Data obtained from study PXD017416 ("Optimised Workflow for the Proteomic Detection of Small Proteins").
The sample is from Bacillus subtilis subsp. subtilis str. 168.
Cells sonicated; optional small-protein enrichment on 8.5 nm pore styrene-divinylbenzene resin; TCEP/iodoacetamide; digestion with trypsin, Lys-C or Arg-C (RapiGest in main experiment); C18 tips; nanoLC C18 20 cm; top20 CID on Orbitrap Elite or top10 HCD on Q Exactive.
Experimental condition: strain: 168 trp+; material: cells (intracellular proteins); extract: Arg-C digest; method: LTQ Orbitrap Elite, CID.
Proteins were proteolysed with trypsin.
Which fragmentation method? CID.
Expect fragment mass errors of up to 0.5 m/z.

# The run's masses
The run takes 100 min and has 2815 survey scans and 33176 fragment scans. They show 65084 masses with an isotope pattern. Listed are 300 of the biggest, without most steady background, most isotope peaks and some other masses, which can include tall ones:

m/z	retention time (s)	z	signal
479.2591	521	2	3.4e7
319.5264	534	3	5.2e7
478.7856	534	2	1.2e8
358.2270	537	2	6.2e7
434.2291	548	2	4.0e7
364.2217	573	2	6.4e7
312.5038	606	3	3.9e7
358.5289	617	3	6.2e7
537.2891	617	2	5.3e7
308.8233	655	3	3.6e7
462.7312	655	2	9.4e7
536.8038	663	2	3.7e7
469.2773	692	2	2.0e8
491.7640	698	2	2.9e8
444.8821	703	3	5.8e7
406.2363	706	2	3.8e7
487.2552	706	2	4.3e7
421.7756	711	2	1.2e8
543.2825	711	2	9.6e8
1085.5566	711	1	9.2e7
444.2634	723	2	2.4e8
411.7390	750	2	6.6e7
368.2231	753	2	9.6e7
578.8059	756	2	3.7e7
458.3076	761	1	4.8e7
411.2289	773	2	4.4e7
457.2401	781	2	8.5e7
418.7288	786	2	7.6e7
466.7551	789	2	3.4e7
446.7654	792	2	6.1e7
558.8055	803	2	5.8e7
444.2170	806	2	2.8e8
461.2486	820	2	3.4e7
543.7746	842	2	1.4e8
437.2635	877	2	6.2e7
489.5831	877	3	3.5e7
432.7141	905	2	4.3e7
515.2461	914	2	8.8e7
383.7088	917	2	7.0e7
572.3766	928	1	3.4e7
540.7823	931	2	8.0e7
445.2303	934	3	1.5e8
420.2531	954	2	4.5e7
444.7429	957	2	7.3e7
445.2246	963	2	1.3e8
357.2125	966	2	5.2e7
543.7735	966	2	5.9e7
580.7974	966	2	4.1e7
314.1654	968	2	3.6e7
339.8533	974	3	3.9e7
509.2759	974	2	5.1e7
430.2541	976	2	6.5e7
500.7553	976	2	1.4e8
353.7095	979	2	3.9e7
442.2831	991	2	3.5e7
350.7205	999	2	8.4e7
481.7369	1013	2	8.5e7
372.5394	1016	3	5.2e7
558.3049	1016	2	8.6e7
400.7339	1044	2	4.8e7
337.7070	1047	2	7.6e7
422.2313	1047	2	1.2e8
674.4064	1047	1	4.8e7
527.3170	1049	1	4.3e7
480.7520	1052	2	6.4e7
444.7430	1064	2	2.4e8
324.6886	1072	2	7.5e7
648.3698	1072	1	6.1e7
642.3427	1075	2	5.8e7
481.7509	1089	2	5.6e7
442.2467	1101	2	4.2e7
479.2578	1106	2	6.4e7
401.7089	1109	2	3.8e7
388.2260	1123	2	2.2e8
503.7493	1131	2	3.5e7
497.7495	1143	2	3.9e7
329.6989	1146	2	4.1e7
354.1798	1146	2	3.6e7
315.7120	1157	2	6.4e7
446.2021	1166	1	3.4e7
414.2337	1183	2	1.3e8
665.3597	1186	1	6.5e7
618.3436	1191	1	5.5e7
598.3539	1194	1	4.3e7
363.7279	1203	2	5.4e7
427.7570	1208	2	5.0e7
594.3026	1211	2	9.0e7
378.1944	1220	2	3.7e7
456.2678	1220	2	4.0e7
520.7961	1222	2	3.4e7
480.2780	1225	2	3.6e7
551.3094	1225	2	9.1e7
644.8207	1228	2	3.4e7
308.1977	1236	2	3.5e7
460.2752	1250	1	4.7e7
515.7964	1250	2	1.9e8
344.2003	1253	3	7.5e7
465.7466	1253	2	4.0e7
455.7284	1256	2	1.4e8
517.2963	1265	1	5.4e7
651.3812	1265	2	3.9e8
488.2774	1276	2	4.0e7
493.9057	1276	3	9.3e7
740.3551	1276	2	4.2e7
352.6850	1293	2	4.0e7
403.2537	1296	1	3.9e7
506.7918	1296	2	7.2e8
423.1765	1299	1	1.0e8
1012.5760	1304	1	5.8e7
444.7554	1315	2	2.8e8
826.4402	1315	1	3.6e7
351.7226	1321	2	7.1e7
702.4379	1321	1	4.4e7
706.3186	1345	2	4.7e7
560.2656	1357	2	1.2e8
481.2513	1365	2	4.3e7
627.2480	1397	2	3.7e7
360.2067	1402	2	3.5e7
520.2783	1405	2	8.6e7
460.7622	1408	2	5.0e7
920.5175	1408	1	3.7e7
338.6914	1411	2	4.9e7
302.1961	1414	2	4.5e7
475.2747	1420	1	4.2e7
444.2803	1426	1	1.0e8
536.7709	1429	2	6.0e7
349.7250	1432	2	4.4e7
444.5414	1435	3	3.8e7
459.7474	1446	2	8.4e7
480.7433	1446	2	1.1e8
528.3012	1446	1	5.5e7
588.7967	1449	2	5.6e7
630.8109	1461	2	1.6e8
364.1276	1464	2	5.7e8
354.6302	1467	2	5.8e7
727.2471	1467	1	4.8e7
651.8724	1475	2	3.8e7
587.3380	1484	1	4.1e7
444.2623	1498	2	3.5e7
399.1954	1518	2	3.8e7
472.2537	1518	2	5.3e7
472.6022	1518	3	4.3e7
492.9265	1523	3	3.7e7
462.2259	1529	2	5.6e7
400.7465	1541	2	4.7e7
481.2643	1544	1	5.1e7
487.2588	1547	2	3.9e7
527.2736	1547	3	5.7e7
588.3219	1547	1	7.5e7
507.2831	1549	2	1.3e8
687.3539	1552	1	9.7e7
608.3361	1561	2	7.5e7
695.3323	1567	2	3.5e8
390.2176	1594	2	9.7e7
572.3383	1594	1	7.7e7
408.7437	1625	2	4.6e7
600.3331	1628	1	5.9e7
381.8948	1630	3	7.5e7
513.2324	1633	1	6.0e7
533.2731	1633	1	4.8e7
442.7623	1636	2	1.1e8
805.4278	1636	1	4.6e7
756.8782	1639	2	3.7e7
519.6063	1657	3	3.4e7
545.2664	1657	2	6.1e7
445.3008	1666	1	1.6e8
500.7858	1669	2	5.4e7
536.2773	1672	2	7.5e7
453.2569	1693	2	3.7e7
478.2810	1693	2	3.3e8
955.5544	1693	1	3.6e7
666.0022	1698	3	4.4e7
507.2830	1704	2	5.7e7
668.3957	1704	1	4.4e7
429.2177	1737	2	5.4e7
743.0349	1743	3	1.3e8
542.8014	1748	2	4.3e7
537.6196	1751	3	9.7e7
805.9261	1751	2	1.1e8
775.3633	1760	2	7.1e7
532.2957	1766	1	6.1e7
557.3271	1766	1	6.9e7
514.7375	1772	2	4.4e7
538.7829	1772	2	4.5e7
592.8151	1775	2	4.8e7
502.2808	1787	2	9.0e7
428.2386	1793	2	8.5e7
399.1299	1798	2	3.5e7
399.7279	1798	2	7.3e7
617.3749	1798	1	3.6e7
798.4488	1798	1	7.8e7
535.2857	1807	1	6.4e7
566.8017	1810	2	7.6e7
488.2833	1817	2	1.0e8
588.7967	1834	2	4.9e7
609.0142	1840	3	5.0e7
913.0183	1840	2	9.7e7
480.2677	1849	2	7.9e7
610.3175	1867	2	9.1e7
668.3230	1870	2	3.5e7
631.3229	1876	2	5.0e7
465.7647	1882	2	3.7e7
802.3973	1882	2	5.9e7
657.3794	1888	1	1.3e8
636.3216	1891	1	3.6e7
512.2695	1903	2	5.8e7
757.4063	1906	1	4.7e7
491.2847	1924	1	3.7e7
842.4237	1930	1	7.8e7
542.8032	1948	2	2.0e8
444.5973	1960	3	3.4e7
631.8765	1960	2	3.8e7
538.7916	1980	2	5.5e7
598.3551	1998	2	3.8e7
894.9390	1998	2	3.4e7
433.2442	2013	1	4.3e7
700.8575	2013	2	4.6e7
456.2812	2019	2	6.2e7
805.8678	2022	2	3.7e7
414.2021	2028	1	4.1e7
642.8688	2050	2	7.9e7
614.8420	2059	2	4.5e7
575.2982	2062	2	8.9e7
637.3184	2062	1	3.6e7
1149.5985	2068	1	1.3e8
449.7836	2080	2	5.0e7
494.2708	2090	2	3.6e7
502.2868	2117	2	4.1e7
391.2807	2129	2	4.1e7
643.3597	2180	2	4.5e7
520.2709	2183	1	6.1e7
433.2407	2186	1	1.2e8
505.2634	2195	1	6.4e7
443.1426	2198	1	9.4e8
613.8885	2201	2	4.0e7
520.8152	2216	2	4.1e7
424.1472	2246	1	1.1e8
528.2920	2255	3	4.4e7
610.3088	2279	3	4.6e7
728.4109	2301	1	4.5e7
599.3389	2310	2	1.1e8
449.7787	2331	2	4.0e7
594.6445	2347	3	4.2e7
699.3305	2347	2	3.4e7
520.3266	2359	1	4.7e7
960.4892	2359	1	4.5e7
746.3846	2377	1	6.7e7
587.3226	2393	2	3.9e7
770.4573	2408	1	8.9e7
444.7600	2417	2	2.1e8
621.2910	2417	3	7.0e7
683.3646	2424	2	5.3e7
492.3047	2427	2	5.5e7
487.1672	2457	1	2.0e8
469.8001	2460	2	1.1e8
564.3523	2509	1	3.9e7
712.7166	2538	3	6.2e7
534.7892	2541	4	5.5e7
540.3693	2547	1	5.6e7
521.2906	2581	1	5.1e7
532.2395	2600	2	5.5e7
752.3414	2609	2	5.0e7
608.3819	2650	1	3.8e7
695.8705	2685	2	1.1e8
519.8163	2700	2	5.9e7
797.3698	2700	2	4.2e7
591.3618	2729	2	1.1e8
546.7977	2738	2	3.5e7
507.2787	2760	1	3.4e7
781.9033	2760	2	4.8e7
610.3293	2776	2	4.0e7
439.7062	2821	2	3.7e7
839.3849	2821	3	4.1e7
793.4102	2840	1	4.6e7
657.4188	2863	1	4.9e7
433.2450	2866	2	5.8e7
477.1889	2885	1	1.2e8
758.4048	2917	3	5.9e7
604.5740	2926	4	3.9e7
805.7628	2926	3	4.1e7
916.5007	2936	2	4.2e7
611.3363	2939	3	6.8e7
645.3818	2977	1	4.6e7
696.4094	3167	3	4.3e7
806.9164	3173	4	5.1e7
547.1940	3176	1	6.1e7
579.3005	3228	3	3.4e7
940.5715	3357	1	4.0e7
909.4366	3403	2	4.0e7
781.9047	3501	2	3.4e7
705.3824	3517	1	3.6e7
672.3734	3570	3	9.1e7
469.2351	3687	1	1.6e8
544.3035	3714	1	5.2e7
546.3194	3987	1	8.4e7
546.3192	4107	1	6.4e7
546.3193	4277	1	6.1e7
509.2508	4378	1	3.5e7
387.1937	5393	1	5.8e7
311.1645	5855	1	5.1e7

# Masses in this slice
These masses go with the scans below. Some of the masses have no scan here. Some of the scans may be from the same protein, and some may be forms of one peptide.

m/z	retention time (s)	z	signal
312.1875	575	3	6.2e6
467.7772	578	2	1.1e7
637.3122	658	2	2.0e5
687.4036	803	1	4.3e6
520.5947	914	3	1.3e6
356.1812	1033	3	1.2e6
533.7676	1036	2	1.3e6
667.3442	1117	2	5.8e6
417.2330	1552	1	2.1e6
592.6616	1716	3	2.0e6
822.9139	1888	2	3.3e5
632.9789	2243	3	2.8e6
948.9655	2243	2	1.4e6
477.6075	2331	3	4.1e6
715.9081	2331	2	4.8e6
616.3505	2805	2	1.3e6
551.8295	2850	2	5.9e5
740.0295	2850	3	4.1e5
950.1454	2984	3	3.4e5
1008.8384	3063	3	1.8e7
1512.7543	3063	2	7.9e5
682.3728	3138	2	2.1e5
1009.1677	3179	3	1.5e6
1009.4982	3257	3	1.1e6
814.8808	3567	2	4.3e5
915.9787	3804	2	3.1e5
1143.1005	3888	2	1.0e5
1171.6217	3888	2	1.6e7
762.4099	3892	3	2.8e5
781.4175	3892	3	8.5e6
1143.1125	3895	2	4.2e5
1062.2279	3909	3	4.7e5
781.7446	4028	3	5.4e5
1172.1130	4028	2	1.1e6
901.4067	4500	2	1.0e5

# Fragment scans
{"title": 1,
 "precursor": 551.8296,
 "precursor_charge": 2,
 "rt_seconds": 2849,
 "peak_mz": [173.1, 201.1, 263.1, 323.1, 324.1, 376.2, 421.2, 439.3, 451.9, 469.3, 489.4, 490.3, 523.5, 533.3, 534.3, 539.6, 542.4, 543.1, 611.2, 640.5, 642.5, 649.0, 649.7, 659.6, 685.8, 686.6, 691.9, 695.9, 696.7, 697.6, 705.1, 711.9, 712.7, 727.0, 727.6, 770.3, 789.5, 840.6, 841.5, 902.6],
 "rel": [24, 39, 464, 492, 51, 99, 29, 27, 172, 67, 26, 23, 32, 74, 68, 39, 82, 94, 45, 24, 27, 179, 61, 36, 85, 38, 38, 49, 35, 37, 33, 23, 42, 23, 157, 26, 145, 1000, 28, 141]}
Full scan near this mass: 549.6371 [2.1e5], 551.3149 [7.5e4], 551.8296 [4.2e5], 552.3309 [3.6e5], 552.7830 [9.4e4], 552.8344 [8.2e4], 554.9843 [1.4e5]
Peaks accounted for: {"a2": 173.1, "b2": 201.1, "y2": 263.1, "y3": 376.2, "y8++": 451.9, "parent-H2O++": 543.1, "b7": 727.6, "y7": 789.5, "b8": 840.6, "b8 isotope": 841.5, "y8": 902.6}
Possible identities:
1. SLIGKEVLPF [firm, 99%]

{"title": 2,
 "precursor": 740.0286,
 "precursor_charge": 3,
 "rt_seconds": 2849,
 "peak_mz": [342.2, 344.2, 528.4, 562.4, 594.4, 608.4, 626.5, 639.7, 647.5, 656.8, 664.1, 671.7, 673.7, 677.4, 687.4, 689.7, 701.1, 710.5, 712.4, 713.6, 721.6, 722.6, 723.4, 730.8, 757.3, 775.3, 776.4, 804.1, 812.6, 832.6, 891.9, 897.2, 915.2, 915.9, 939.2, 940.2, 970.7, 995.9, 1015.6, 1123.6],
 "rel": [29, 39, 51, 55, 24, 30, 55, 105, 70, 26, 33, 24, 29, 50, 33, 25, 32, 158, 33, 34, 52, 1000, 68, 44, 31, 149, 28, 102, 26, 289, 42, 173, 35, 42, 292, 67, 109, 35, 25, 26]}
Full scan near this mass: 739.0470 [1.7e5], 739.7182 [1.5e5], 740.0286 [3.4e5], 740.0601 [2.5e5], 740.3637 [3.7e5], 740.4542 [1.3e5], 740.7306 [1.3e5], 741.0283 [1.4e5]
Peaks accounted for: {"y14++": 722.6, "b6-H2O": 757.3, "b6": 775.3, "b6 isotope": 776.4, "y15++": 804.1, "y16++": 832.6, "y17++": 897.2, "y18++": 970.7}
Possible identities:
1. DYFEGYPPSSPSFAILKDGK [good, 90%]

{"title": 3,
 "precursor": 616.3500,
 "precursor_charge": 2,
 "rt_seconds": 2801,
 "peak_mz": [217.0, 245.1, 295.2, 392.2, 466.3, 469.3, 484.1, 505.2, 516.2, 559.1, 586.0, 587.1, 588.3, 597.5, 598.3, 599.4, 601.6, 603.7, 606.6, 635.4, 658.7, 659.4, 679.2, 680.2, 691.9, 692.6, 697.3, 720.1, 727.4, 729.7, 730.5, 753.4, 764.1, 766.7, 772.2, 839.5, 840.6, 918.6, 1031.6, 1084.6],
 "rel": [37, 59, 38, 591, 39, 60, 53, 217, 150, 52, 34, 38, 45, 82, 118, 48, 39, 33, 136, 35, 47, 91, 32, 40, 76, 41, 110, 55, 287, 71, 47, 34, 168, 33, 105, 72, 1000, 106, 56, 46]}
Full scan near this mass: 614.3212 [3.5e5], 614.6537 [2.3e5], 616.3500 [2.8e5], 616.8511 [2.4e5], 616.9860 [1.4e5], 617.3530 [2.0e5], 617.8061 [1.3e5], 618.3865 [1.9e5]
Compared with scan 1, the neutral mass is about 129.04 Da heavier. Shared peaks include scan 1's b7 and b8. Shifted by that mass, divided by the ion's charge: that scan's y2 to 392.2 (y3 here), y3 to 505.2 (y4 here), y7 to 918.6 (y8 here), y8 to 1031.6 (y9 here), y8++ to 516.2 (y9++ here).
Peaks accounted for: {"y2": 295.2, "y3": 392.2, "y4": 505.2, "y9++": 516.2, "b7": 727.4, "b8": 840.6, "y8": 918.6, "y9": 1031.6, "b10": 1084.6}
Possible identities:
1. SLIGKEVLPFE [firm, 99%]

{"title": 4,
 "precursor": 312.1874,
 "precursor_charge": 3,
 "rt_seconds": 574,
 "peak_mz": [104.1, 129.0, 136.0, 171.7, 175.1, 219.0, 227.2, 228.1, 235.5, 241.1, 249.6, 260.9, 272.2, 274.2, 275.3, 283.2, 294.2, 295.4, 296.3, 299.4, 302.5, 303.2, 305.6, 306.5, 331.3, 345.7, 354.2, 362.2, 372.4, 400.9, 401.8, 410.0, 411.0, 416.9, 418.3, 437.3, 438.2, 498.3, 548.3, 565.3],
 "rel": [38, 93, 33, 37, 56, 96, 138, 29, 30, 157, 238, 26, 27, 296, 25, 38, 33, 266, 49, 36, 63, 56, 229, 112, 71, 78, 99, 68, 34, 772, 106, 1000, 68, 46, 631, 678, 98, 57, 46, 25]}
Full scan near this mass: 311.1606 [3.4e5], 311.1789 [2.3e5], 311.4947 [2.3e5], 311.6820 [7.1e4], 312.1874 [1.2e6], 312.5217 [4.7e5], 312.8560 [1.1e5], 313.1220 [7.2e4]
Peaks accounted for: {"immonium Y": 136.0, "y1": 175.1, "y3++": 219.0, "b5-NH3++ or b5-H2O++": 241.1, "b5++": 249.6, "y2": 274.2, "y4++": 283.2, "b6++": 331.3, "y6++": 354.2, "y7++": 418.3, "y3": 437.3, "y3 isotope": 438.2, "b5": 498.3, "y4": 565.3}
Possible identities:
1. VKAAQYVR [firm, 99%]

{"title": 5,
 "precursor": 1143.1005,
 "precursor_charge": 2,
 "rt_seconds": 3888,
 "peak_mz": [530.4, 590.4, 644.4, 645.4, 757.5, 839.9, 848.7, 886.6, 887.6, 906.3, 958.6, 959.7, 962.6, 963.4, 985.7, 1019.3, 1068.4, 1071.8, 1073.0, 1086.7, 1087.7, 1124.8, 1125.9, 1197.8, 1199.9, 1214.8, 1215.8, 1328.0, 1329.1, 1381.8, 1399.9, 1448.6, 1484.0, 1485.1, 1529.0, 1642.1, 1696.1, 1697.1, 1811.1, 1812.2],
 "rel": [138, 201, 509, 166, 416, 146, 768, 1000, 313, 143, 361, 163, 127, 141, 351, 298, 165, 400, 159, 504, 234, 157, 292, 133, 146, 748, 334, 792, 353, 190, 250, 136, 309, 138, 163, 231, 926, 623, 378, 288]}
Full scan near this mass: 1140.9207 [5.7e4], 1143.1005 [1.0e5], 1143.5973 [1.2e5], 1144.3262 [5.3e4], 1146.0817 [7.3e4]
Peaks accounted for: {"y6": 530.4, "b5": 590.4, "y7": 644.4, "y7 isotope": 645.4, "y8": 757.5, "y17++": 848.7, "y9": 886.6, "y9 isotope": 887.6, "y18++": 906.3, "b9": 958.6, "b9 isotope": 959.7, "y19++": 962.6, "y10": 985.7, "y20++": 1019.3, "b10": 1071.8, "y11": 1086.7, "y11 isotope": 1087.7, "y12-NH3": 1197.8, "b11": 1199.9, "y12": 1214.8, "y12 isotope": 1215.8, "y13": 1328.0, "y13 isotope": 1329.1, "b13-H2O": 1381.8, "b13": 1399.9, "y15": 1484.0, "y15 isotope": 1485.1, "b14": 1529.0, "b15": 1642.1, "y17": 1696.1, "y17 isotope": 1697.1, "y18": 1811.1, "y18 isotope": 1812.2}
Possible identities:
1. TFIIDPDGVIQTVEINAGGIGR [firm, 99%]

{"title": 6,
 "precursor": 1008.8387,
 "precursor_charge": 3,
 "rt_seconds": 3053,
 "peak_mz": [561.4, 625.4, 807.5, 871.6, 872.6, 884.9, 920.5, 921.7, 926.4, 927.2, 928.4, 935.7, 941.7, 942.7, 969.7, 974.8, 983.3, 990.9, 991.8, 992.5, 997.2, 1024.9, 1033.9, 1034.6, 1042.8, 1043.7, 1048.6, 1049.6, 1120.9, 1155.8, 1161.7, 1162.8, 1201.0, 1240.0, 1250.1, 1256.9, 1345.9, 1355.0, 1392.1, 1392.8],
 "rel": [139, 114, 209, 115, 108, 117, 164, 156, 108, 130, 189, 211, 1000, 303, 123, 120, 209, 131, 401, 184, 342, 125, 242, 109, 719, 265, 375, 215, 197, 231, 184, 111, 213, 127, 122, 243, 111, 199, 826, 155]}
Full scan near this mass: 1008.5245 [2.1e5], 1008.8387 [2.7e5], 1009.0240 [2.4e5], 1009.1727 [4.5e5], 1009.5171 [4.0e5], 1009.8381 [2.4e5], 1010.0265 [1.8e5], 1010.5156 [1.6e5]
Peaks accounted for: {"b6": 625.4, "b16++": 884.9, "y26+++": 928.4, "b17++": 935.7, "y9": 941.7, "y9 isotope": 942.7, "b18-H2O++": 983.3, "b18++": 991.8, "y10 or b19++": 1042.8, "y21++": 1120.9, "y11": 1155.8, "y22++": 1201.0, "y23++": 1250.1, "y12": 1256.9, "b25-H2O++": 1345.9, "b25++": 1355.0, "y26++": 1392.1}
Possible identities:
1. QNPGEVC[Carbamidomethyl]PAKWEEGGETLTPSLDLVGKI [good, 90%]

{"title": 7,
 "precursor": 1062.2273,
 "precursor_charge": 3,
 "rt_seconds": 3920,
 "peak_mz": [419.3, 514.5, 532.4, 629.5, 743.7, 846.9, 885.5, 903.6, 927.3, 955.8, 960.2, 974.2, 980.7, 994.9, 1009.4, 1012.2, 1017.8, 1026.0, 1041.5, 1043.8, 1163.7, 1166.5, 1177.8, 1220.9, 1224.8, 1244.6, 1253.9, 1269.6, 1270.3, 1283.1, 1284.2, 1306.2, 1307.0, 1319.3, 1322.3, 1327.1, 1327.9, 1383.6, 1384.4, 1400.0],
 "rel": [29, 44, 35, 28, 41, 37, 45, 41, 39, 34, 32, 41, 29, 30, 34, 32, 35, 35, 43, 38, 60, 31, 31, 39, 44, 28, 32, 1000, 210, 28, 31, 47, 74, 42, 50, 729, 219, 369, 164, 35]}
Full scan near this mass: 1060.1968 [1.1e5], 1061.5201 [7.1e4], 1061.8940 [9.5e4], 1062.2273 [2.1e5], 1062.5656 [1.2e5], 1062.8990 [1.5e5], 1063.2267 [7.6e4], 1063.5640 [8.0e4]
Peaks accounted for: {"b4": 419.3, "b5": 532.4, "y23++": 1163.7, "y12": 1244.6, "y25++": 1269.6, "y26++": 1327.1, "y27++": 1383.6}
Possible identities:
1. GTFIIDPDGVIQTVEINAGGIGRDASN[Deamidated]LVNK [speculative, 20%]
2. GTFIIDPDGVIQTVEINAGGIGRDASNLVN[Deamidated]K [speculative, 15%]
The site of the modification is ambiguous.

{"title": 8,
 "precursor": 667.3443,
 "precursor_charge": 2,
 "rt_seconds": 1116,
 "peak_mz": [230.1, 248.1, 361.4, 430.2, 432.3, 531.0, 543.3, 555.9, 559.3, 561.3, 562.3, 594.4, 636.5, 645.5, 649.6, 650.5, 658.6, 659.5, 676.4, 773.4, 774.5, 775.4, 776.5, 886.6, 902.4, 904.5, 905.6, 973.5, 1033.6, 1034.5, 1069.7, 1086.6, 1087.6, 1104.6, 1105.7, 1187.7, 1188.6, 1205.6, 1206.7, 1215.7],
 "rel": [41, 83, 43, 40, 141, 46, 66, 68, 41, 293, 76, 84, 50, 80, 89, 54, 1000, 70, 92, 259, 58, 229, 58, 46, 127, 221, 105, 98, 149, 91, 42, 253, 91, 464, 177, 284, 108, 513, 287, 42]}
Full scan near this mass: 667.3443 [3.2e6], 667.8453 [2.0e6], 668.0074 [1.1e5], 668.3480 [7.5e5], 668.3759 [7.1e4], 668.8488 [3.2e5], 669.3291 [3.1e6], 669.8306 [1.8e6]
Peaks accounted for: {"y2": 248.1, "y3": 361.4, "b4": 430.2, "y4": 432.3, "y5-H2O": 543.3, "b5": 559.3, "y5": 561.3, "y5 isotope": 562.3, "b11++ or y11-H2O++": 594.4, "parent-H2O++": 658.6, "y6": 676.4, "b7": 773.4, "b7 isotope": 774.5, "y7": 775.4, "y7 isotope": 776.5, "y8-H2O": 886.6, "b8": 902.4, "y8": 904.5, "y8 isotope": 905.6, "b9": 973.5, "y9": 1033.6, "y9 isotope": 1034.5, "b10": 1086.6, "b10 isotope": 1087.6, "y10": 1104.6, "y10 isotope": 1105.7, "b11": 1187.7, "y11": 1205.6, "y11 isotope": 1206.7}
Possible identities:
1. KTAEEVDEALTK [firm, 99%]

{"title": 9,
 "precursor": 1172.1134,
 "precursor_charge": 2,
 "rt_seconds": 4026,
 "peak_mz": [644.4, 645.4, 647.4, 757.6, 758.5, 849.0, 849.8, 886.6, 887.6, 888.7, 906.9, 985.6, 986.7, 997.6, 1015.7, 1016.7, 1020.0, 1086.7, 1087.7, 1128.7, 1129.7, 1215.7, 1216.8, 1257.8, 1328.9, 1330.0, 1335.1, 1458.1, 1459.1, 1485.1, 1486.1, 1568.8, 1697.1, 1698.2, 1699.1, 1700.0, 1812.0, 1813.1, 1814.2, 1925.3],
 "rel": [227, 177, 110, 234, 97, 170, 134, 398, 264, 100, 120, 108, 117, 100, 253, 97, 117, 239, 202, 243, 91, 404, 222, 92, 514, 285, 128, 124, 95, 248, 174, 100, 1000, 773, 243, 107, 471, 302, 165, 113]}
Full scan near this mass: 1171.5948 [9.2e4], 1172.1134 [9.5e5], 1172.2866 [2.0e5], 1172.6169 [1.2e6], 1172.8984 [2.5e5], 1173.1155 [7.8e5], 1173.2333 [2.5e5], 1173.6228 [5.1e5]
Compared with scan 5, the neutral mass is about 58.03 Da heavier. Shared peaks include that scan's y7, y8, y9, y10 and y11. Moved by the same mass: scan 5's b11 to 1257.8 (b12 here), b15 to 1700.0 (b16 here).
Peaks accounted for: {"y7": 644.4, "b6": 647.4, "y8": 757.6, "y8 isotope": 758.5, "y9": 886.6, "y9 isotope": 887.6, "y18++": 906.9, "y10": 985.6, "b10-H2O": 997.6, "b10": 1015.7, "b10 isotope": 1016.7, "y20++": 1020.0, "y11": 1086.7, "y11 isotope": 1087.7, "b11": 1128.7, "b11 isotope": 1129.7, "y12": 1215.7, "y12 isotope": 1216.8, "b12": 1257.8, "y13": 1328.9, "y13 isotope": 1330.0, "y15": 1485.1, "y15 isotope": 1486.1, "y17": 1697.1, "y17 isotope": 1698.2, "b16": 1700.0, "y18": 1812.0, "y18 isotope": 1813.1}
Possible identities:
1. GTFIIDPDGVIQ[Deamidated]TVEINAGGIGR [firm, 98%]

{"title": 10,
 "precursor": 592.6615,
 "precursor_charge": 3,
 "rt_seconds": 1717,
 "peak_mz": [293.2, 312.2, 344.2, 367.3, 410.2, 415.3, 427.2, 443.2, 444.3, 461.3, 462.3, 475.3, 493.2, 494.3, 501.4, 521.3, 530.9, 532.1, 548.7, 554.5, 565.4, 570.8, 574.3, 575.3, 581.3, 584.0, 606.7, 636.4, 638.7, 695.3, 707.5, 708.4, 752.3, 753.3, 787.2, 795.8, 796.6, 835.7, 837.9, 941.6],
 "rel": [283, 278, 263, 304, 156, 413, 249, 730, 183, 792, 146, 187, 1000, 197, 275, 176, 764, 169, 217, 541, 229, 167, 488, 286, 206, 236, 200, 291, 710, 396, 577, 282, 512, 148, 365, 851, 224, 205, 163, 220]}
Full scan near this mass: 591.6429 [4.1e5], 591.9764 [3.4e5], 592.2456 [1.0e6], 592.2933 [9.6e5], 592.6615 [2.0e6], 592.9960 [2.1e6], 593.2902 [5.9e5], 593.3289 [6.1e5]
Peaks accounted for: {"b5": 501.4, "y14+++": 530.9, "y15+++": 554.5, "y4": 565.4, "b11++": 570.8, "b12++": 606.7, "y5": 636.4, "y11++": 638.7, "y12++": 695.3, "y6": 707.5, "y6 isotope": 708.4, "y13++ or b14++": 752.3, "y14++": 795.8, "y7": 835.7, "b9": 941.6}
Possible identities:
1. DASNLVNKVKAAQYVR [firm, 99%]

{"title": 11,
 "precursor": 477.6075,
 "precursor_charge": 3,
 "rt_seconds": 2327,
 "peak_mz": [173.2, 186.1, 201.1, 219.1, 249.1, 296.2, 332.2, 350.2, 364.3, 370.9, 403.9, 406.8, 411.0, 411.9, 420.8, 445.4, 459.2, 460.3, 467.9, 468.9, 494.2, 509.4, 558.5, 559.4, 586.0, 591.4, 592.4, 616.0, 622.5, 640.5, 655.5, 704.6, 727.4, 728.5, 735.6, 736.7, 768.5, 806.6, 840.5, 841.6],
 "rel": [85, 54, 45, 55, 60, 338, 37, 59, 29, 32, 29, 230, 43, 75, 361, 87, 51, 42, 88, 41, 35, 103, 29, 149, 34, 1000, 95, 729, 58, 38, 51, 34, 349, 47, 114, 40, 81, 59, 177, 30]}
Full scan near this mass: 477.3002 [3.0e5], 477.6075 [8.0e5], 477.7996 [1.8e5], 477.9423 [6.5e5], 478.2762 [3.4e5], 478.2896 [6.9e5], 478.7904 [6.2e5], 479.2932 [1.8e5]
Compared with scan 3, this peptide measures about 199.12 Da heavier. Recurring here: that scan's b7 and b8. Shifted by that mass, divided by the ion's charge: scan 3's y2 to 494.2 (y4 here), y3 to 591.4 (y5 here), y4 to 704.6 (y6 here), y9++ to 616.0 (y11++ here).
Peaks accounted for: {"a2": 173.2, "y5++ or b3-H2O": 296.2, "b7++": 364.3, "b8++": 420.8, "y4": 494.2, "y10++": 559.4, "y5": 591.4, "y5 isotope": 592.4, "y11++": 616.0, "y6": 704.6, "b7": 727.4, "b7 isotope": 728.5, "b8": 840.5, "b8 isotope": 841.6}
Possible identities:
1. SLIGKEVLPFEAK [good, 90%]

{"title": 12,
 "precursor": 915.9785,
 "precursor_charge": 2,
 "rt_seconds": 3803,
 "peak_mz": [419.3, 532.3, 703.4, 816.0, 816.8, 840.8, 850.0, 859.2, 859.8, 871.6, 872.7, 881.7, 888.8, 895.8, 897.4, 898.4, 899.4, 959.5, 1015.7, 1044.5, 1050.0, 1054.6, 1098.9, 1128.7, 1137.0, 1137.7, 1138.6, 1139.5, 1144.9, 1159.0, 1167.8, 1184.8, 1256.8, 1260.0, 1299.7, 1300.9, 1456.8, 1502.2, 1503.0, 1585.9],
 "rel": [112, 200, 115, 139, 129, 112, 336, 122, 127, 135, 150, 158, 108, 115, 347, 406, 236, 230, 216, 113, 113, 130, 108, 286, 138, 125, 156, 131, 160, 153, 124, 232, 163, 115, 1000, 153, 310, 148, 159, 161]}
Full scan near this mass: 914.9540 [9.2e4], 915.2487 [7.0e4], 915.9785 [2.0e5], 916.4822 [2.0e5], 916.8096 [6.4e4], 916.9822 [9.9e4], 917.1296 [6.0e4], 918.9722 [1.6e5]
Relative to scan 9, the neutral mass is about 512.27 Da lighter. The peaks in common include scan 9's b10 and b11. Moved by the same mass: that scan's y12 to 703.4 (y6 here), y17 to 1184.8 (y11 here), y18 to 1299.7 (y12 here).
Peaks accounted for: {"b4": 419.3, "b5": 532.3, "y6": 703.4, "b9-H2O": 898.4, "b9-H2O isotope": 899.4, "b10": 1015.7, "b11": 1128.7, "y11": 1184.8, "b12": 1256.8, "y12": 1299.7, "y12 isotope": 1300.9, "b14": 1456.8, "b15": 1585.9}
Possible identities:
1. GTFIIDPDGVIQTVEIN [firm, 99%]

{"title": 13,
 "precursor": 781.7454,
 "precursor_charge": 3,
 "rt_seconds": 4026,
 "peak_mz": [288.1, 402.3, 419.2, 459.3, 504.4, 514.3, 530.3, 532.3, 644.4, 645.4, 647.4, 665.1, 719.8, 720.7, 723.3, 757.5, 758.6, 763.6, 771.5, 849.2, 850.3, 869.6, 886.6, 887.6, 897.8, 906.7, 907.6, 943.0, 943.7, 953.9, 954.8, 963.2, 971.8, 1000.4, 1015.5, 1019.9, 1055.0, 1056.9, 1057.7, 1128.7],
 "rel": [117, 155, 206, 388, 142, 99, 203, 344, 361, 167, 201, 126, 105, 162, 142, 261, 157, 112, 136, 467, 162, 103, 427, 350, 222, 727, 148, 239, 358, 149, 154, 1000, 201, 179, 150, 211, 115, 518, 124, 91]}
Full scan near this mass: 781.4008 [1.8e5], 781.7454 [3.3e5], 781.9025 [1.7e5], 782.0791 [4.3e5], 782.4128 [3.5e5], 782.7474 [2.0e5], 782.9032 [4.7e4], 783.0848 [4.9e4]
Same neutral mass as scan 9, at another charge and at about the same time. The peaks in common include that scan's b6, b10, b11, y7, y8, y9, y18++ and y20++.
Peaks accounted for: {"b3-H2O": 288.1, "y4": 402.3, "b4": 419.2, "y5": 459.3, "a5": 504.4, "b5-H2O": 514.3, "y6": 530.3, "b5": 532.3, "y7": 644.4, "y7 isotope": 645.4, "b6": 647.4, "y13++": 665.1, "y8": 757.5, "y8 isotope": 758.6, "y17++": 849.2, "y9": 886.6, "y18++": 906.7, "b18++": 943.0, "y19++": 963.2, "b19++": 971.8, "b20++": 1000.4, "b10": 1015.5, "y20++": 1019.9, "b21++": 1056.9, "b11": 1128.7}
Possible identities:
1. GTFIIDPDGVIQ[Deamidated]TVEINAGGIGR [good, 95%]

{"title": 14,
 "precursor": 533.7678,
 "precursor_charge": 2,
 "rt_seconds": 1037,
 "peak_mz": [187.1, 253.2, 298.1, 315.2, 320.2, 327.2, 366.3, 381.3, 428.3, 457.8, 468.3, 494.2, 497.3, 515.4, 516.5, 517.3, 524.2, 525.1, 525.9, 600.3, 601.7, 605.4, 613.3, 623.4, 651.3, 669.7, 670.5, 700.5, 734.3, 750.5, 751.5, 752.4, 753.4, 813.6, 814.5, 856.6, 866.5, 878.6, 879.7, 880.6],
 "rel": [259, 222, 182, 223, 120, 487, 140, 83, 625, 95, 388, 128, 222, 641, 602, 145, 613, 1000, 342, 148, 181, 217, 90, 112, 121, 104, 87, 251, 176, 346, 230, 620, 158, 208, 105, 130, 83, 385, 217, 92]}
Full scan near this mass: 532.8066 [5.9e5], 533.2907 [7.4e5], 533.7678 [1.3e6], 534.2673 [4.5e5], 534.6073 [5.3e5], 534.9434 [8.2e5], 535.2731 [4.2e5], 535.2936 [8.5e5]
Peaks accounted for: {"y2": 253.2, "b2-NH3": 298.1, "b2": 315.2, "y3": 381.3, "y4": 494.2, "parent-H2O++": 525.1, "y5-H2O": 605.4, "y5": 623.4, "y6": 752.4, "y6 isotope": 753.4}
Possible identities:
1. WQEEIKPH [firm, 99%]

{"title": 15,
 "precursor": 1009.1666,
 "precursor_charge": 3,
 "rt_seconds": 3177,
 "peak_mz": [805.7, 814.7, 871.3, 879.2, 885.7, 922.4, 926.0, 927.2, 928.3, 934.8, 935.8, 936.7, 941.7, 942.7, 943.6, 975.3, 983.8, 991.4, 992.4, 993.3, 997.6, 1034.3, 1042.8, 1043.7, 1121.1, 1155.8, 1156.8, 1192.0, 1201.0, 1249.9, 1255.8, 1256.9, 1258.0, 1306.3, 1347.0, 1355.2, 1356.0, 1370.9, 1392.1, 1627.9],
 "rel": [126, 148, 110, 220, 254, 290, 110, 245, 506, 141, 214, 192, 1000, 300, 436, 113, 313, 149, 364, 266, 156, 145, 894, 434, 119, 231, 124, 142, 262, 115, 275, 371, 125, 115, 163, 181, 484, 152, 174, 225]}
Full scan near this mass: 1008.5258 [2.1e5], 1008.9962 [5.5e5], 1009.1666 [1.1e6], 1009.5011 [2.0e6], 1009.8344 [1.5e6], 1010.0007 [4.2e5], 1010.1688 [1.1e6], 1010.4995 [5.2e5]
Peaks accounted for: {"b16++": 885.7, "b17-H2O++": 927.2, "y26+++": 928.3, "b17++": 935.8, "y9": 941.7, "y9 isotope": 942.7, "b18-H2O++": 983.8, "b18++": 992.4, "b19-H2O++": 1034.3, "y10": 1042.8, "y10 isotope": 1043.7, "y21++": 1121.1, "y11": 1155.8, "y11 isotope": 1156.8, "b22++ or y22-H2O++": 1192.0, "y22++": 1201.0, "y12": 1256.9, "y12 isotope": 1258.0, "b25++": 1355.2, "y26++": 1392.1}
Possible identities:
1. Q[Deamidated]NPGEVC[Carbamidomethyl]PAKWEEGGETLTPSLDLVGKI [speculative, 25%]
2. QN[Deamidated]PGEVC[Carbamidomethyl]PAKWEEGGETLTPSLDLVGKI [speculative, 15%]
The site of the modification is ambiguous.

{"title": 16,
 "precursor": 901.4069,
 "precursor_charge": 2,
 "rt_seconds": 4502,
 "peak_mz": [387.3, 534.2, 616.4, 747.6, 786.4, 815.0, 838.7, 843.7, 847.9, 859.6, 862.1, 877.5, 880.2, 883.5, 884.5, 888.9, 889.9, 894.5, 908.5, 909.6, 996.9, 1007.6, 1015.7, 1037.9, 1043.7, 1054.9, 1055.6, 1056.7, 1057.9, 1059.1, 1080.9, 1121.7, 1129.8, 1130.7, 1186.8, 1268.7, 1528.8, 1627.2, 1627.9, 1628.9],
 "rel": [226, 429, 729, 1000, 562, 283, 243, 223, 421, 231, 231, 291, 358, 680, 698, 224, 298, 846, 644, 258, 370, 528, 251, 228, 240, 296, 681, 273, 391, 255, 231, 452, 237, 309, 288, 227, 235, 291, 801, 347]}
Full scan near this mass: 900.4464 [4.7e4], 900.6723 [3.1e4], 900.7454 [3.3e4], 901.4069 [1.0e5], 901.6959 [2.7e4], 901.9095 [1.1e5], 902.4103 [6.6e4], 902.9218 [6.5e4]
Peaks accounted for: {"y3": 387.3, "b4": 534.2, "y5": 616.4, "y6": 747.6, "y13++": 815.0, "y7-NH3": 877.5, "y7": 894.5, "b7": 908.5, "b7 isotope": 909.6, "y8": 1007.6, "b8": 1055.6, "b8 isotope": 1056.7, "y9": 1121.7, "b9": 1186.8, "y10": 1268.7, "b12": 1528.8, "b13": 1627.9, "y13": 1628.9}
Possible identities:
1. [Acetyl]-MNMDFNLFMNDIVR [firm, 99%]

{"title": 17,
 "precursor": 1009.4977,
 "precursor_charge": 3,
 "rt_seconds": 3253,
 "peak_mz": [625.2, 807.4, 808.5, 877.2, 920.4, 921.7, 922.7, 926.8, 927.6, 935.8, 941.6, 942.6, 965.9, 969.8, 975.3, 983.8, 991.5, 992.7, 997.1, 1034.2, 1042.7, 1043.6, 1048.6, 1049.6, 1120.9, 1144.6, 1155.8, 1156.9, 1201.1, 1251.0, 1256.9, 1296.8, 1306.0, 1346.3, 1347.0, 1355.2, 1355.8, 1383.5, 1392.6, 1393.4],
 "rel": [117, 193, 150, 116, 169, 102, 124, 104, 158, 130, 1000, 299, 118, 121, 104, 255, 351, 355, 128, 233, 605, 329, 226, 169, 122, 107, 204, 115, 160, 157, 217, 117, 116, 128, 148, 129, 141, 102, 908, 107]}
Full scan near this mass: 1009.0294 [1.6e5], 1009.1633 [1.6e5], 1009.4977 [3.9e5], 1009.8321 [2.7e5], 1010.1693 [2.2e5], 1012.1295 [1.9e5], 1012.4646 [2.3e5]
Peaks accounted for: {"y9": 941.6, "y9 isotope": 942.6, "b27+++": 965.9, "b18-H2O++": 983.8, "b18++": 992.7, "b19-H2O++": 1034.2, "y10": 1042.7, "y10 isotope": 1043.6, "y21++": 1120.9, "y11": 1155.8, "y11 isotope": 1156.9, "y22++": 1201.1, "y12": 1256.9, "b24-H2O++": 1296.8, "b24++ or y24-H2O++": 1306.0, "b25-H2O++": 1346.3, "b25++": 1355.2}
Possible identities:
1. QN[Deamidated]PGEVC[Carbamidomethyl]PAKWEEGGETLTPSLDLVGKI as its M+1 isotope [tentative, 55%]
2. Q[Deamidated]NPGEVC[Carbamidomethyl]PAKWEEGGETLTPSLDLVGKI as its M+1 isotope [speculative, 15%]

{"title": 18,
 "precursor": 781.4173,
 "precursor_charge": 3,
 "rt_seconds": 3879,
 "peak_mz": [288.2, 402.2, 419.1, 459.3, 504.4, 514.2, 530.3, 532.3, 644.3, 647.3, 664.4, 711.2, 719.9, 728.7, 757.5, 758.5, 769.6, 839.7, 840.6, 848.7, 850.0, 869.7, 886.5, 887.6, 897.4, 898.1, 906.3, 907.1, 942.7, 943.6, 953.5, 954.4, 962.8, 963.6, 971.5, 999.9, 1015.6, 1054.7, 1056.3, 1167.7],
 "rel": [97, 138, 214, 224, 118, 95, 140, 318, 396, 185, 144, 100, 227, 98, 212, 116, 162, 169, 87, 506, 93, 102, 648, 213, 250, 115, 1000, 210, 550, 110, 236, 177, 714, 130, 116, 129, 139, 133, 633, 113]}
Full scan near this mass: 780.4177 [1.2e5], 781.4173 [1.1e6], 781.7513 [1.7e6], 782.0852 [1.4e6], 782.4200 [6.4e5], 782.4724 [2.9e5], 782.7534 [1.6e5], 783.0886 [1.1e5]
Against scan 9, the neutral mass is about 0.98 Da lighter. The peaks in common include scan 9's b6, b10, y7, y8 and y9.
Peaks accounted for: {"b3-H2O": 288.2, "y4": 402.2, "b4": 419.1, "y5": 459.3, "b5-H2O": 514.2, "y6": 530.3, "b5": 532.3, "y7": 644.3, "b6": 647.3, "y13++": 664.4, "b14-H2O++": 719.9, "y8": 757.5, "y8 isotope": 758.5, "y17++": 848.7, "b16++": 850.0, "y9": 886.5, "y9 isotope": 887.6, "b17-H2O++": 898.1, "y18++": 906.3, "b18++": 942.7, "y19-H2O++": 953.5, "y19++": 962.8, "b20++": 999.9, "b10": 1015.6, "b21++": 1056.3}
Possible identities:
1. GTFIIDPDGVIQTVEINAGGIGR [good, 90%]

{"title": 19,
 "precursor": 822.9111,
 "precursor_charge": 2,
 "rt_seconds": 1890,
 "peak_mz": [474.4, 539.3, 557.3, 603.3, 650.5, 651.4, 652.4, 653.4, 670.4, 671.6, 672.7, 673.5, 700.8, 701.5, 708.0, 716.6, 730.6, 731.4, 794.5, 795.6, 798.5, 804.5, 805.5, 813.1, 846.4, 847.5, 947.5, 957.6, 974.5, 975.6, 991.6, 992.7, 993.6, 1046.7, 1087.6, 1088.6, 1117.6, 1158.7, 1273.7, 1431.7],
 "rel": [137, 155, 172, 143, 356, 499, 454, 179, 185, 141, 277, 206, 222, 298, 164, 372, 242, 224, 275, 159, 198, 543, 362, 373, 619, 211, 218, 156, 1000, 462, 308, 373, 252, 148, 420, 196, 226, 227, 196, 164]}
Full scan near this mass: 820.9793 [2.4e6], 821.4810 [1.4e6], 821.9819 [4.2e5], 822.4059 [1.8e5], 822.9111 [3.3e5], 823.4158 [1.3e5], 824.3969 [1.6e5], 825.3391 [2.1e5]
Peaks accounted for: {"y4": 474.4, "b6-H2O": 539.3, "b6": 557.3, "y5": 603.3, "b7": 670.4, "y13++": 716.6, "y6": 731.4, "b8": 798.5, "parent-H2O++": 813.1, "y7": 846.4, "y7 isotope": 847.5, "y8-NH3": 957.6, "y8": 974.5, "y8 isotope": 975.6, "y9": 1087.6, "y9 isotope": 1088.6, "y10": 1158.7, "y11": 1273.7, "y13": 1431.7}
Possible identities:
1. VISADALQDQEEVAR as its M+1 isotope [good, 90%]

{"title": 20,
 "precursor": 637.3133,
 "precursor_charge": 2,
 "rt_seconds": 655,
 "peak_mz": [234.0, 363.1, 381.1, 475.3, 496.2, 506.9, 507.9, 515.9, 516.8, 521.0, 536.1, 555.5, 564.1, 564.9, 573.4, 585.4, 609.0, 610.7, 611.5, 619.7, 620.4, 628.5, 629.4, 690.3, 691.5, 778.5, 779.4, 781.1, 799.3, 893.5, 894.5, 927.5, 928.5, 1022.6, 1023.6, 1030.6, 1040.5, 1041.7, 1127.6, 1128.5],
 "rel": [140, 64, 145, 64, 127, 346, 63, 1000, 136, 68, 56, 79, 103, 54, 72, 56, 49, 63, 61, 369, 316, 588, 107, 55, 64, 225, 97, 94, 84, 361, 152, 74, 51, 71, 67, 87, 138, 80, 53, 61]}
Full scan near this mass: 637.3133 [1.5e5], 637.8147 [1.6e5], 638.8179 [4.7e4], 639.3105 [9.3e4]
Peaks accounted for: {"y2": 234.0, "b3-H2O": 363.1, "b3": 381.1, "y4": 475.3, "b4": 496.2, "y9-H2O++": 506.9, "y9++": 515.9, "b9++": 521.0, "y10++": 609.0, "parent-H2O++": 628.5, "y6": 691.5, "y7": 778.5, "y7 isotope": 779.4, "b7": 799.3, "y8": 893.5, "y8 isotope": 894.5, "b8": 927.5, "b8 isotope": 928.5, "b9-H2O": 1022.6, "y9": 1030.6, "b9": 1040.5, "b9 isotope": 1041.7, "b10": 1127.6}
Possible identities:
1. GWHDSSEKISK [firm, 99%]

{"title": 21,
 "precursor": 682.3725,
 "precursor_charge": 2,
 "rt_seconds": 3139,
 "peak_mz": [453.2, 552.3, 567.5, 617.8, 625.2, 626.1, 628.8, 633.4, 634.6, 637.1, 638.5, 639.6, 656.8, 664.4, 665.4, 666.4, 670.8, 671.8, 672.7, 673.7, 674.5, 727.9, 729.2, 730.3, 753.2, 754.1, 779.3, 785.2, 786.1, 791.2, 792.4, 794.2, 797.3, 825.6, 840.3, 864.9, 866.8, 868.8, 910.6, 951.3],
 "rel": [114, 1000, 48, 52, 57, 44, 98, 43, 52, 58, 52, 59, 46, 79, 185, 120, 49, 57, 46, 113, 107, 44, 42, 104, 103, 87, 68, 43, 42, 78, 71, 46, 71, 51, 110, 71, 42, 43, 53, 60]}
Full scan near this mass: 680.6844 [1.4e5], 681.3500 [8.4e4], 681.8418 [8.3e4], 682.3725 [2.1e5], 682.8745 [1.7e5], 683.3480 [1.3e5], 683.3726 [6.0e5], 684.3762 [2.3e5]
Peaks accounted for: no ion series assigned
Possible identities: no reliable match

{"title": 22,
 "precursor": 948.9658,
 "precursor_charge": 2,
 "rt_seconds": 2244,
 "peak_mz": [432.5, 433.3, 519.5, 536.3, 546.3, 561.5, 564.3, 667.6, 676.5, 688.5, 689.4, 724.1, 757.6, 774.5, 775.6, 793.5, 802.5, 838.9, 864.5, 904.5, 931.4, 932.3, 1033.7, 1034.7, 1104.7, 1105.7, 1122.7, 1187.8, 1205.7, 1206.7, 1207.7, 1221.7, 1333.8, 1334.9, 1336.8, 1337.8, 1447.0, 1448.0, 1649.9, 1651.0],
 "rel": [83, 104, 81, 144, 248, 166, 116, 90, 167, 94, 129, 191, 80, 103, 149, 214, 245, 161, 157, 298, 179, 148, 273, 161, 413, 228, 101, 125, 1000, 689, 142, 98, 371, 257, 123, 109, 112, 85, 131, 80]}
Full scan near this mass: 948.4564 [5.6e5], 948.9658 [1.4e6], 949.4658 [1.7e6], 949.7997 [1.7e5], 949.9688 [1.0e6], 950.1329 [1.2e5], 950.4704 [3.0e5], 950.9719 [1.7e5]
Compared with scan 8, this peptide measures about 563.24 Da heavier. Recurring here: that scan's y4, y5, y6, y8, y9, y10 and y11. Shifted by that mass: that scan's b5 to 1122.7 (b10 here), b7 to 1336.8 (b12 here), b10 to 1649.9 (b15 here).
Peaks accounted for: {"y4": 432.5, "b4-H2O": 433.3, "a5": 536.3, "b5-H2O": 546.3, "y5": 561.5, "b5": 564.3, "y12++": 667.6, "y6": 676.5, "y13++": 724.1, "y7-H2O": 757.6, "y7 or b7-H2O": 775.6, "b7": 793.5, "b8": 864.5, "y8": 904.5, "y9": 1033.7, "y9 isotope": 1034.7, "y10": 1104.7, "y10 isotope": 1105.7, "b10": 1122.7, "y11-H2O": 1187.8, "y11": 1205.7, "y11 isotope": 1206.7, "b11": 1221.7, "y12": 1333.8, "y12 isotope": 1334.9, "b12": 1336.8, "b12 isotope": 1337.8, "y13": 1447.0, "y13 isotope": 1448.0, "b15": 1649.9, "b15 isotope": 1651.0}
Possible identities:
1. GYTELKTAEEVDEALTK [firm, 99%]

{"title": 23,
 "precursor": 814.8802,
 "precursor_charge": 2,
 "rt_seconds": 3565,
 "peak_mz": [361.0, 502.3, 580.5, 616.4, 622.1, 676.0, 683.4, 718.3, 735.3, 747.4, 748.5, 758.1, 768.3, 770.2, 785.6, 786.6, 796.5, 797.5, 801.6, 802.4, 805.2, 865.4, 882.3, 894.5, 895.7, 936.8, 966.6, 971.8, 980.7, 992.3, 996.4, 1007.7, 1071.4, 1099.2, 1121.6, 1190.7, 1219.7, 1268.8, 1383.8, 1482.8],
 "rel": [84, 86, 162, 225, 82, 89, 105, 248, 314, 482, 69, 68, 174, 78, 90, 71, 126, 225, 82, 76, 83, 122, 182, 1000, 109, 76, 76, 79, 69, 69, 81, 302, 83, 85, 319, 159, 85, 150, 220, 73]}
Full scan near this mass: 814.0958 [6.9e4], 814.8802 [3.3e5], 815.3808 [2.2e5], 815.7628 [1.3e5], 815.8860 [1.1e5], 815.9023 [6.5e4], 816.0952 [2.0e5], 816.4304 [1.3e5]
Relative to scan 16, the neutral mass is about 173.05 Da lighter. Recurring here: scan 16's y5, y6, y7, y8, y9 and y10. Moved by the same mass: scan 16's b4 to 361.0 (b3 here), b7 to 735.3 (b6 here), b8 to 882.3 (b7 here).
Peaks accounted for: {"b3": 361.0, "y4": 502.3, "y5": 616.4, "b5": 622.1, "y11-H2O++": 683.4, "b6-NH3": 718.3, "b6": 735.3, "y6": 747.4, "y6 isotope": 748.5, "y12++": 758.1, "b7-NH3": 865.4, "b7": 882.3, "y7": 894.5, "y7 isotope": 895.7, "b8-NH3": 996.4, "y8": 1007.7, "y9": 1121.6, "y10": 1268.8, "y11": 1383.8}
Possible identities:
1. NMDFNLFMNDIVR [firm, 99%]

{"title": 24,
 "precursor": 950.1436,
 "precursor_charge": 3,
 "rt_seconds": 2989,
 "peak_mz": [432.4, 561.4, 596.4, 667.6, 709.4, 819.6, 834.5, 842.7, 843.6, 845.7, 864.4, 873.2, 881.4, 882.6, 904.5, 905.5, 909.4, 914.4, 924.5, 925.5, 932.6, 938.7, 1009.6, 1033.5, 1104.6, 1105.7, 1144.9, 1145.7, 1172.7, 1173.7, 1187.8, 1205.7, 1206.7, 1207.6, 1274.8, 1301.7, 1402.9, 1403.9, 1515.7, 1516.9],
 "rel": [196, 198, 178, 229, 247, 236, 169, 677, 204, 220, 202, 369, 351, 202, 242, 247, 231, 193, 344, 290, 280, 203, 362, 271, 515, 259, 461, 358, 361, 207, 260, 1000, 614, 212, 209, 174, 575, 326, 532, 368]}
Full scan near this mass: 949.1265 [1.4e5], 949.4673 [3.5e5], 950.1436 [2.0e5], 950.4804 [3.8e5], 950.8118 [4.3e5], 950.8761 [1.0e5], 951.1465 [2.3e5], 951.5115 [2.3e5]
Relative to scan 22, the neutral mass is about 951.49 Da heavier. Shared peaks include that scan's y4, y5, y8, y9, y10, y11 and y12++. Shifted by that mass: that scan's b5 to 1515.7 (b14 here).
Peaks accounted for: {"y4": 432.4, "y5": 561.4, "b5": 596.4, "y12++": 667.6, "b6": 709.4, "b16++": 873.2, "b8": 881.4, "b8 isotope": 882.6, "y8": 904.5, "b10": 1009.6, "y9": 1033.5, "y10": 1104.6, "y10 isotope": 1105.7, "b21++": 1144.9, "b11": 1172.7, "b11 isotope": 1173.7, "y11": 1205.7, "y11 isotope": 1206.7, "b14": 1515.7, "b14 isotope": 1516.9}
Possible identities:
1. [Gln->pyro-Glu]-QARQEITAAGYTELKTAEEVDEALTK [firm, 99%]

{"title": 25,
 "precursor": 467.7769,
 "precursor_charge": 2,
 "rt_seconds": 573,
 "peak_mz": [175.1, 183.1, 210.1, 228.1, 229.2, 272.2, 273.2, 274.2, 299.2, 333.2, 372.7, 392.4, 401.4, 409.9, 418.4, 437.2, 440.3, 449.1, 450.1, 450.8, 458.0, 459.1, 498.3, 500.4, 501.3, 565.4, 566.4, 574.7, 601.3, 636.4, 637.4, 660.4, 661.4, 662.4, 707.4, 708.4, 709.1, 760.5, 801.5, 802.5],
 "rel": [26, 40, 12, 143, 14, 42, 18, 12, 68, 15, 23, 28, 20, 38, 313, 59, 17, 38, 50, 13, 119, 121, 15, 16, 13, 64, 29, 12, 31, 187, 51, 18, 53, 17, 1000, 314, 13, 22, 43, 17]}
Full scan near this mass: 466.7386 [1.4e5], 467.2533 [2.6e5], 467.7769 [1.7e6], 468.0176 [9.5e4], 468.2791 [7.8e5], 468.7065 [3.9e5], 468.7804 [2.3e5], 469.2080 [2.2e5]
Same neutral mass as scan 4, at another charge and at about the same time. Recurring here: that scan's b5, y1, y3, y4 and y7++.
Peaks accounted for: {"y1": 175.1, "b2": 228.1, "b3": 299.2, "y7++": 418.4, "y3": 437.2, "parent-H2O++": 459.1, "b5": 498.3, "y4": 565.4, "y4 isotope": 566.4, "y5": 636.4, "y5 isotope": 637.4, "b6": 661.4, "b6 isotope": 662.4, "y6": 707.4, "y6 isotope": 708.4, "b7": 760.5}
Possible identities:
1. VKAAQYVR [firm, 99%]

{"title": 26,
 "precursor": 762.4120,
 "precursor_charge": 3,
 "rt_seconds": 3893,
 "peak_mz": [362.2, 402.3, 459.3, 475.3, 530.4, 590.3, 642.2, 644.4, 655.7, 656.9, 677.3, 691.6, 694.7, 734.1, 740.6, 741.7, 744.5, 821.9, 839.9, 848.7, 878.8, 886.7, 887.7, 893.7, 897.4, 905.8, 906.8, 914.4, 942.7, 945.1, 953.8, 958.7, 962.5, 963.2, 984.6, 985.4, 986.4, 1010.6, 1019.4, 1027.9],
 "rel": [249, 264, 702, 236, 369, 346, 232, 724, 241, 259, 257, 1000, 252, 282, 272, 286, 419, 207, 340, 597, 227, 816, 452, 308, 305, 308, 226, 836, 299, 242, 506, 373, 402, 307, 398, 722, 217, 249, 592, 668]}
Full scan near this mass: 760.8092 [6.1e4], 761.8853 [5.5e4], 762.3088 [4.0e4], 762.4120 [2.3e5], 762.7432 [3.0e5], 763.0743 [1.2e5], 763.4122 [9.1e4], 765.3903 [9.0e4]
Same neutral mass as scan 5, at another charge and at about the same time. The peaks in common include that scan's b9, y6, y7, y9, y10, y17++, y19++ and y20++.
Peaks accounted for: {"b3": 362.2, "y4": 402.3, "y5": 459.3, "b4": 475.3, "y6": 530.4, "b5": 590.3, "b12-H2O++": 642.2, "y7": 644.4, "y13-H2O++": 655.7, "b13-H2O++": 691.6, "y8-NH3": 740.6, "b15++": 821.9, "y17++": 848.7, "b16++": 878.8, "y9": 886.7, "y9 isotope": 887.7, "b17++": 914.4, "b18++": 942.7, "b9": 958.7, "y19++": 962.5, "y10": 985.4, "y10 isotope": 986.4, "y20++": 1019.4, "b20++": 1027.9}
Possible identities:
1. TFIIDPDGVIQTVEINAGGIGR [firm, 99%]

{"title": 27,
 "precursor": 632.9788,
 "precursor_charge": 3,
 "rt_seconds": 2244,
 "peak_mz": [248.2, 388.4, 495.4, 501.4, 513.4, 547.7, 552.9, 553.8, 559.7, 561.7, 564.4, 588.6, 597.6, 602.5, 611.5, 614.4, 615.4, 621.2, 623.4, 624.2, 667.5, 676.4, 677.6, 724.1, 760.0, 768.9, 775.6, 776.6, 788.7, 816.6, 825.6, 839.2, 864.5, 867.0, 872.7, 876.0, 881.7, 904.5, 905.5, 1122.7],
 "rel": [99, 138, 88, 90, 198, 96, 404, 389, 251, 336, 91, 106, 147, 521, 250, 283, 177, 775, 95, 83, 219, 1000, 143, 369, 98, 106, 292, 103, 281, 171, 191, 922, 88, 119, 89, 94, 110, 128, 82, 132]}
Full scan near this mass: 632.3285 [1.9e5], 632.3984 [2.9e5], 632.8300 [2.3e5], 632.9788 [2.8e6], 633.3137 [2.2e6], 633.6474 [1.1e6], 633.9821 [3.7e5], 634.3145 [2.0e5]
Same neutral mass as scan 22, in a different charge state and at about the same time. Shared peaks include that scan's b5, b8, b10, y6, y8, y12++ and y13++.
Peaks accounted for: {"y2": 248.2, "y7++ or b7-H2O++": 388.4, "y10++": 552.9, "y5 or b10++": 561.7, "b5": 564.4, "b11-H2O++": 602.5, "b11++": 611.5, "y16+++": 614.4, "y12++": 667.5, "y6": 676.4, "y6 isotope": 677.6, "y13++": 724.1, "b14-H2O++": 760.0, "b14++": 768.9, "y7": 775.6, "y7 isotope": 776.6, "y14++": 788.7, "b15-H2O++": 816.6, "b15++": 825.6, "y15++": 839.2, "b8": 864.5, "b16-H2O++": 867.0, "b16++": 876.0, "y8": 904.5, "y8 isotope": 905.5, "b10": 1122.7}
Possible identities:
1. GYTELKTAEEVDEALTK [good, 90%]

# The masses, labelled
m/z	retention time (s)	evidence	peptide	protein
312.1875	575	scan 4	VKAAQYVR	ahpC
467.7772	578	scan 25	VKAAQYVR	ahpC
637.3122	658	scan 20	GWHDSSEKISK	ahpC
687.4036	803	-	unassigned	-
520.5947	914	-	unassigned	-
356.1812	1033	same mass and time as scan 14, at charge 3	WQEEIKPH	yhaH
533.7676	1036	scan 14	WQEEIKPH	yhaH
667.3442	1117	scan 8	KTAEEVDEALTK	brxB
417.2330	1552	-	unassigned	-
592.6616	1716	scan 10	DASNLVNKVKAAQYVR	ahpC
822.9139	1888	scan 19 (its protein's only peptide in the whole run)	VISADALQDQEEVAR as its M+1 isotope	mgtE (rests on one peptide)
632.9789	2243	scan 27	GYTELKTAEEVDEALTK	brxB
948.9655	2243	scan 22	GYTELKTAEEVDEALTK	brxB
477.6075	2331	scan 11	SLIGKEVLPFEAK	ahpC
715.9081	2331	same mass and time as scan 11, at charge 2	SLIGKEVLPFEAK	ahpC
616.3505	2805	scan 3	SLIGKEVLPFE	ahpC
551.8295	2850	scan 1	SLIGKEVLPF	ahpC
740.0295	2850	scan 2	DYFEGYPPSSPSFAILKDGK	brxB
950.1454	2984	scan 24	[Gln->pyro-Glu]-QARQEITAAGYTELKTAEEVDEALTK	brxB
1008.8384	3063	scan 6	QNPGEVC[Carbamidomethyl]PAKWEEGGETLTPSLDLVGKI	ahpC
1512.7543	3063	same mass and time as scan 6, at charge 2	QNPGEVC[Carbamidomethyl]PAKWEEGGETLTPSLDLVGKI	ahpC
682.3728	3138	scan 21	unassigned	-
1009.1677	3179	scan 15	Q[Deamidated]NPGEVC[Carbamidomethyl]PAKWEEGGETLTPSLDLVGKI (only a guess)	ahpC, if the peptide is right
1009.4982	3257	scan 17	QN[Deamidated]PGEVC[Carbamidomethyl]PAKWEEGGETLTPSLDLVGKI as its M+1 isotope (uncertain)	ahpC, if the peptide is right
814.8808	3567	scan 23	NMDFNLFMNDIVR	brxB
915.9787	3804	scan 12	GTFIIDPDGVIQTVEIN	ahpC
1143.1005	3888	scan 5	TFIIDPDGVIQTVEINAGGIGR	ahpC
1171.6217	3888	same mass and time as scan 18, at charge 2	GTFIIDPDGVIQTVEINAGGIGR	ahpC
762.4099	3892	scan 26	TFIIDPDGVIQTVEINAGGIGR	ahpC
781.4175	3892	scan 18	GTFIIDPDGVIQTVEINAGGIGR	ahpC
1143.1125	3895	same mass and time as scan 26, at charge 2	TFIIDPDGVIQTVEINAGGIGR	ahpC
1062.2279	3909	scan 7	GTFIIDPDGVIQTVEINAGGIGRDASN[Deamidated]LVNK (only a guess)	ahpC, if the peptide is right
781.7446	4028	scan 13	GTFIIDPDGVIQ[Deamidated]TVEINAGGIGR	ahpC
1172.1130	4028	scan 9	GTFIIDPDGVIQ[Deamidated]TVEINAGGIGR	ahpC
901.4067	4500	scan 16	[Acetyl]-MNMDFNLFMNDIVR	brxB

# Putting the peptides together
- Scans 1, 3, 4, 5, 6, 9, 10, 11, 12, 13, 18, 20, 25 and 26: 10 peptides of Alkyl hydroperoxide reductase C (ahpC, P80239). These scans cover residues 2-14, 81-91 and 121-187 of its 187 residues. Scans 7, 15 and 17 may belong here too.
- Scans 2, 8, 16, 22, 23, 24 and 27: 6 peptides of Bacilliredoxin BrxB (brxB, P54534). These scans cover residues 1-40 and 93-112 of its 145 residues.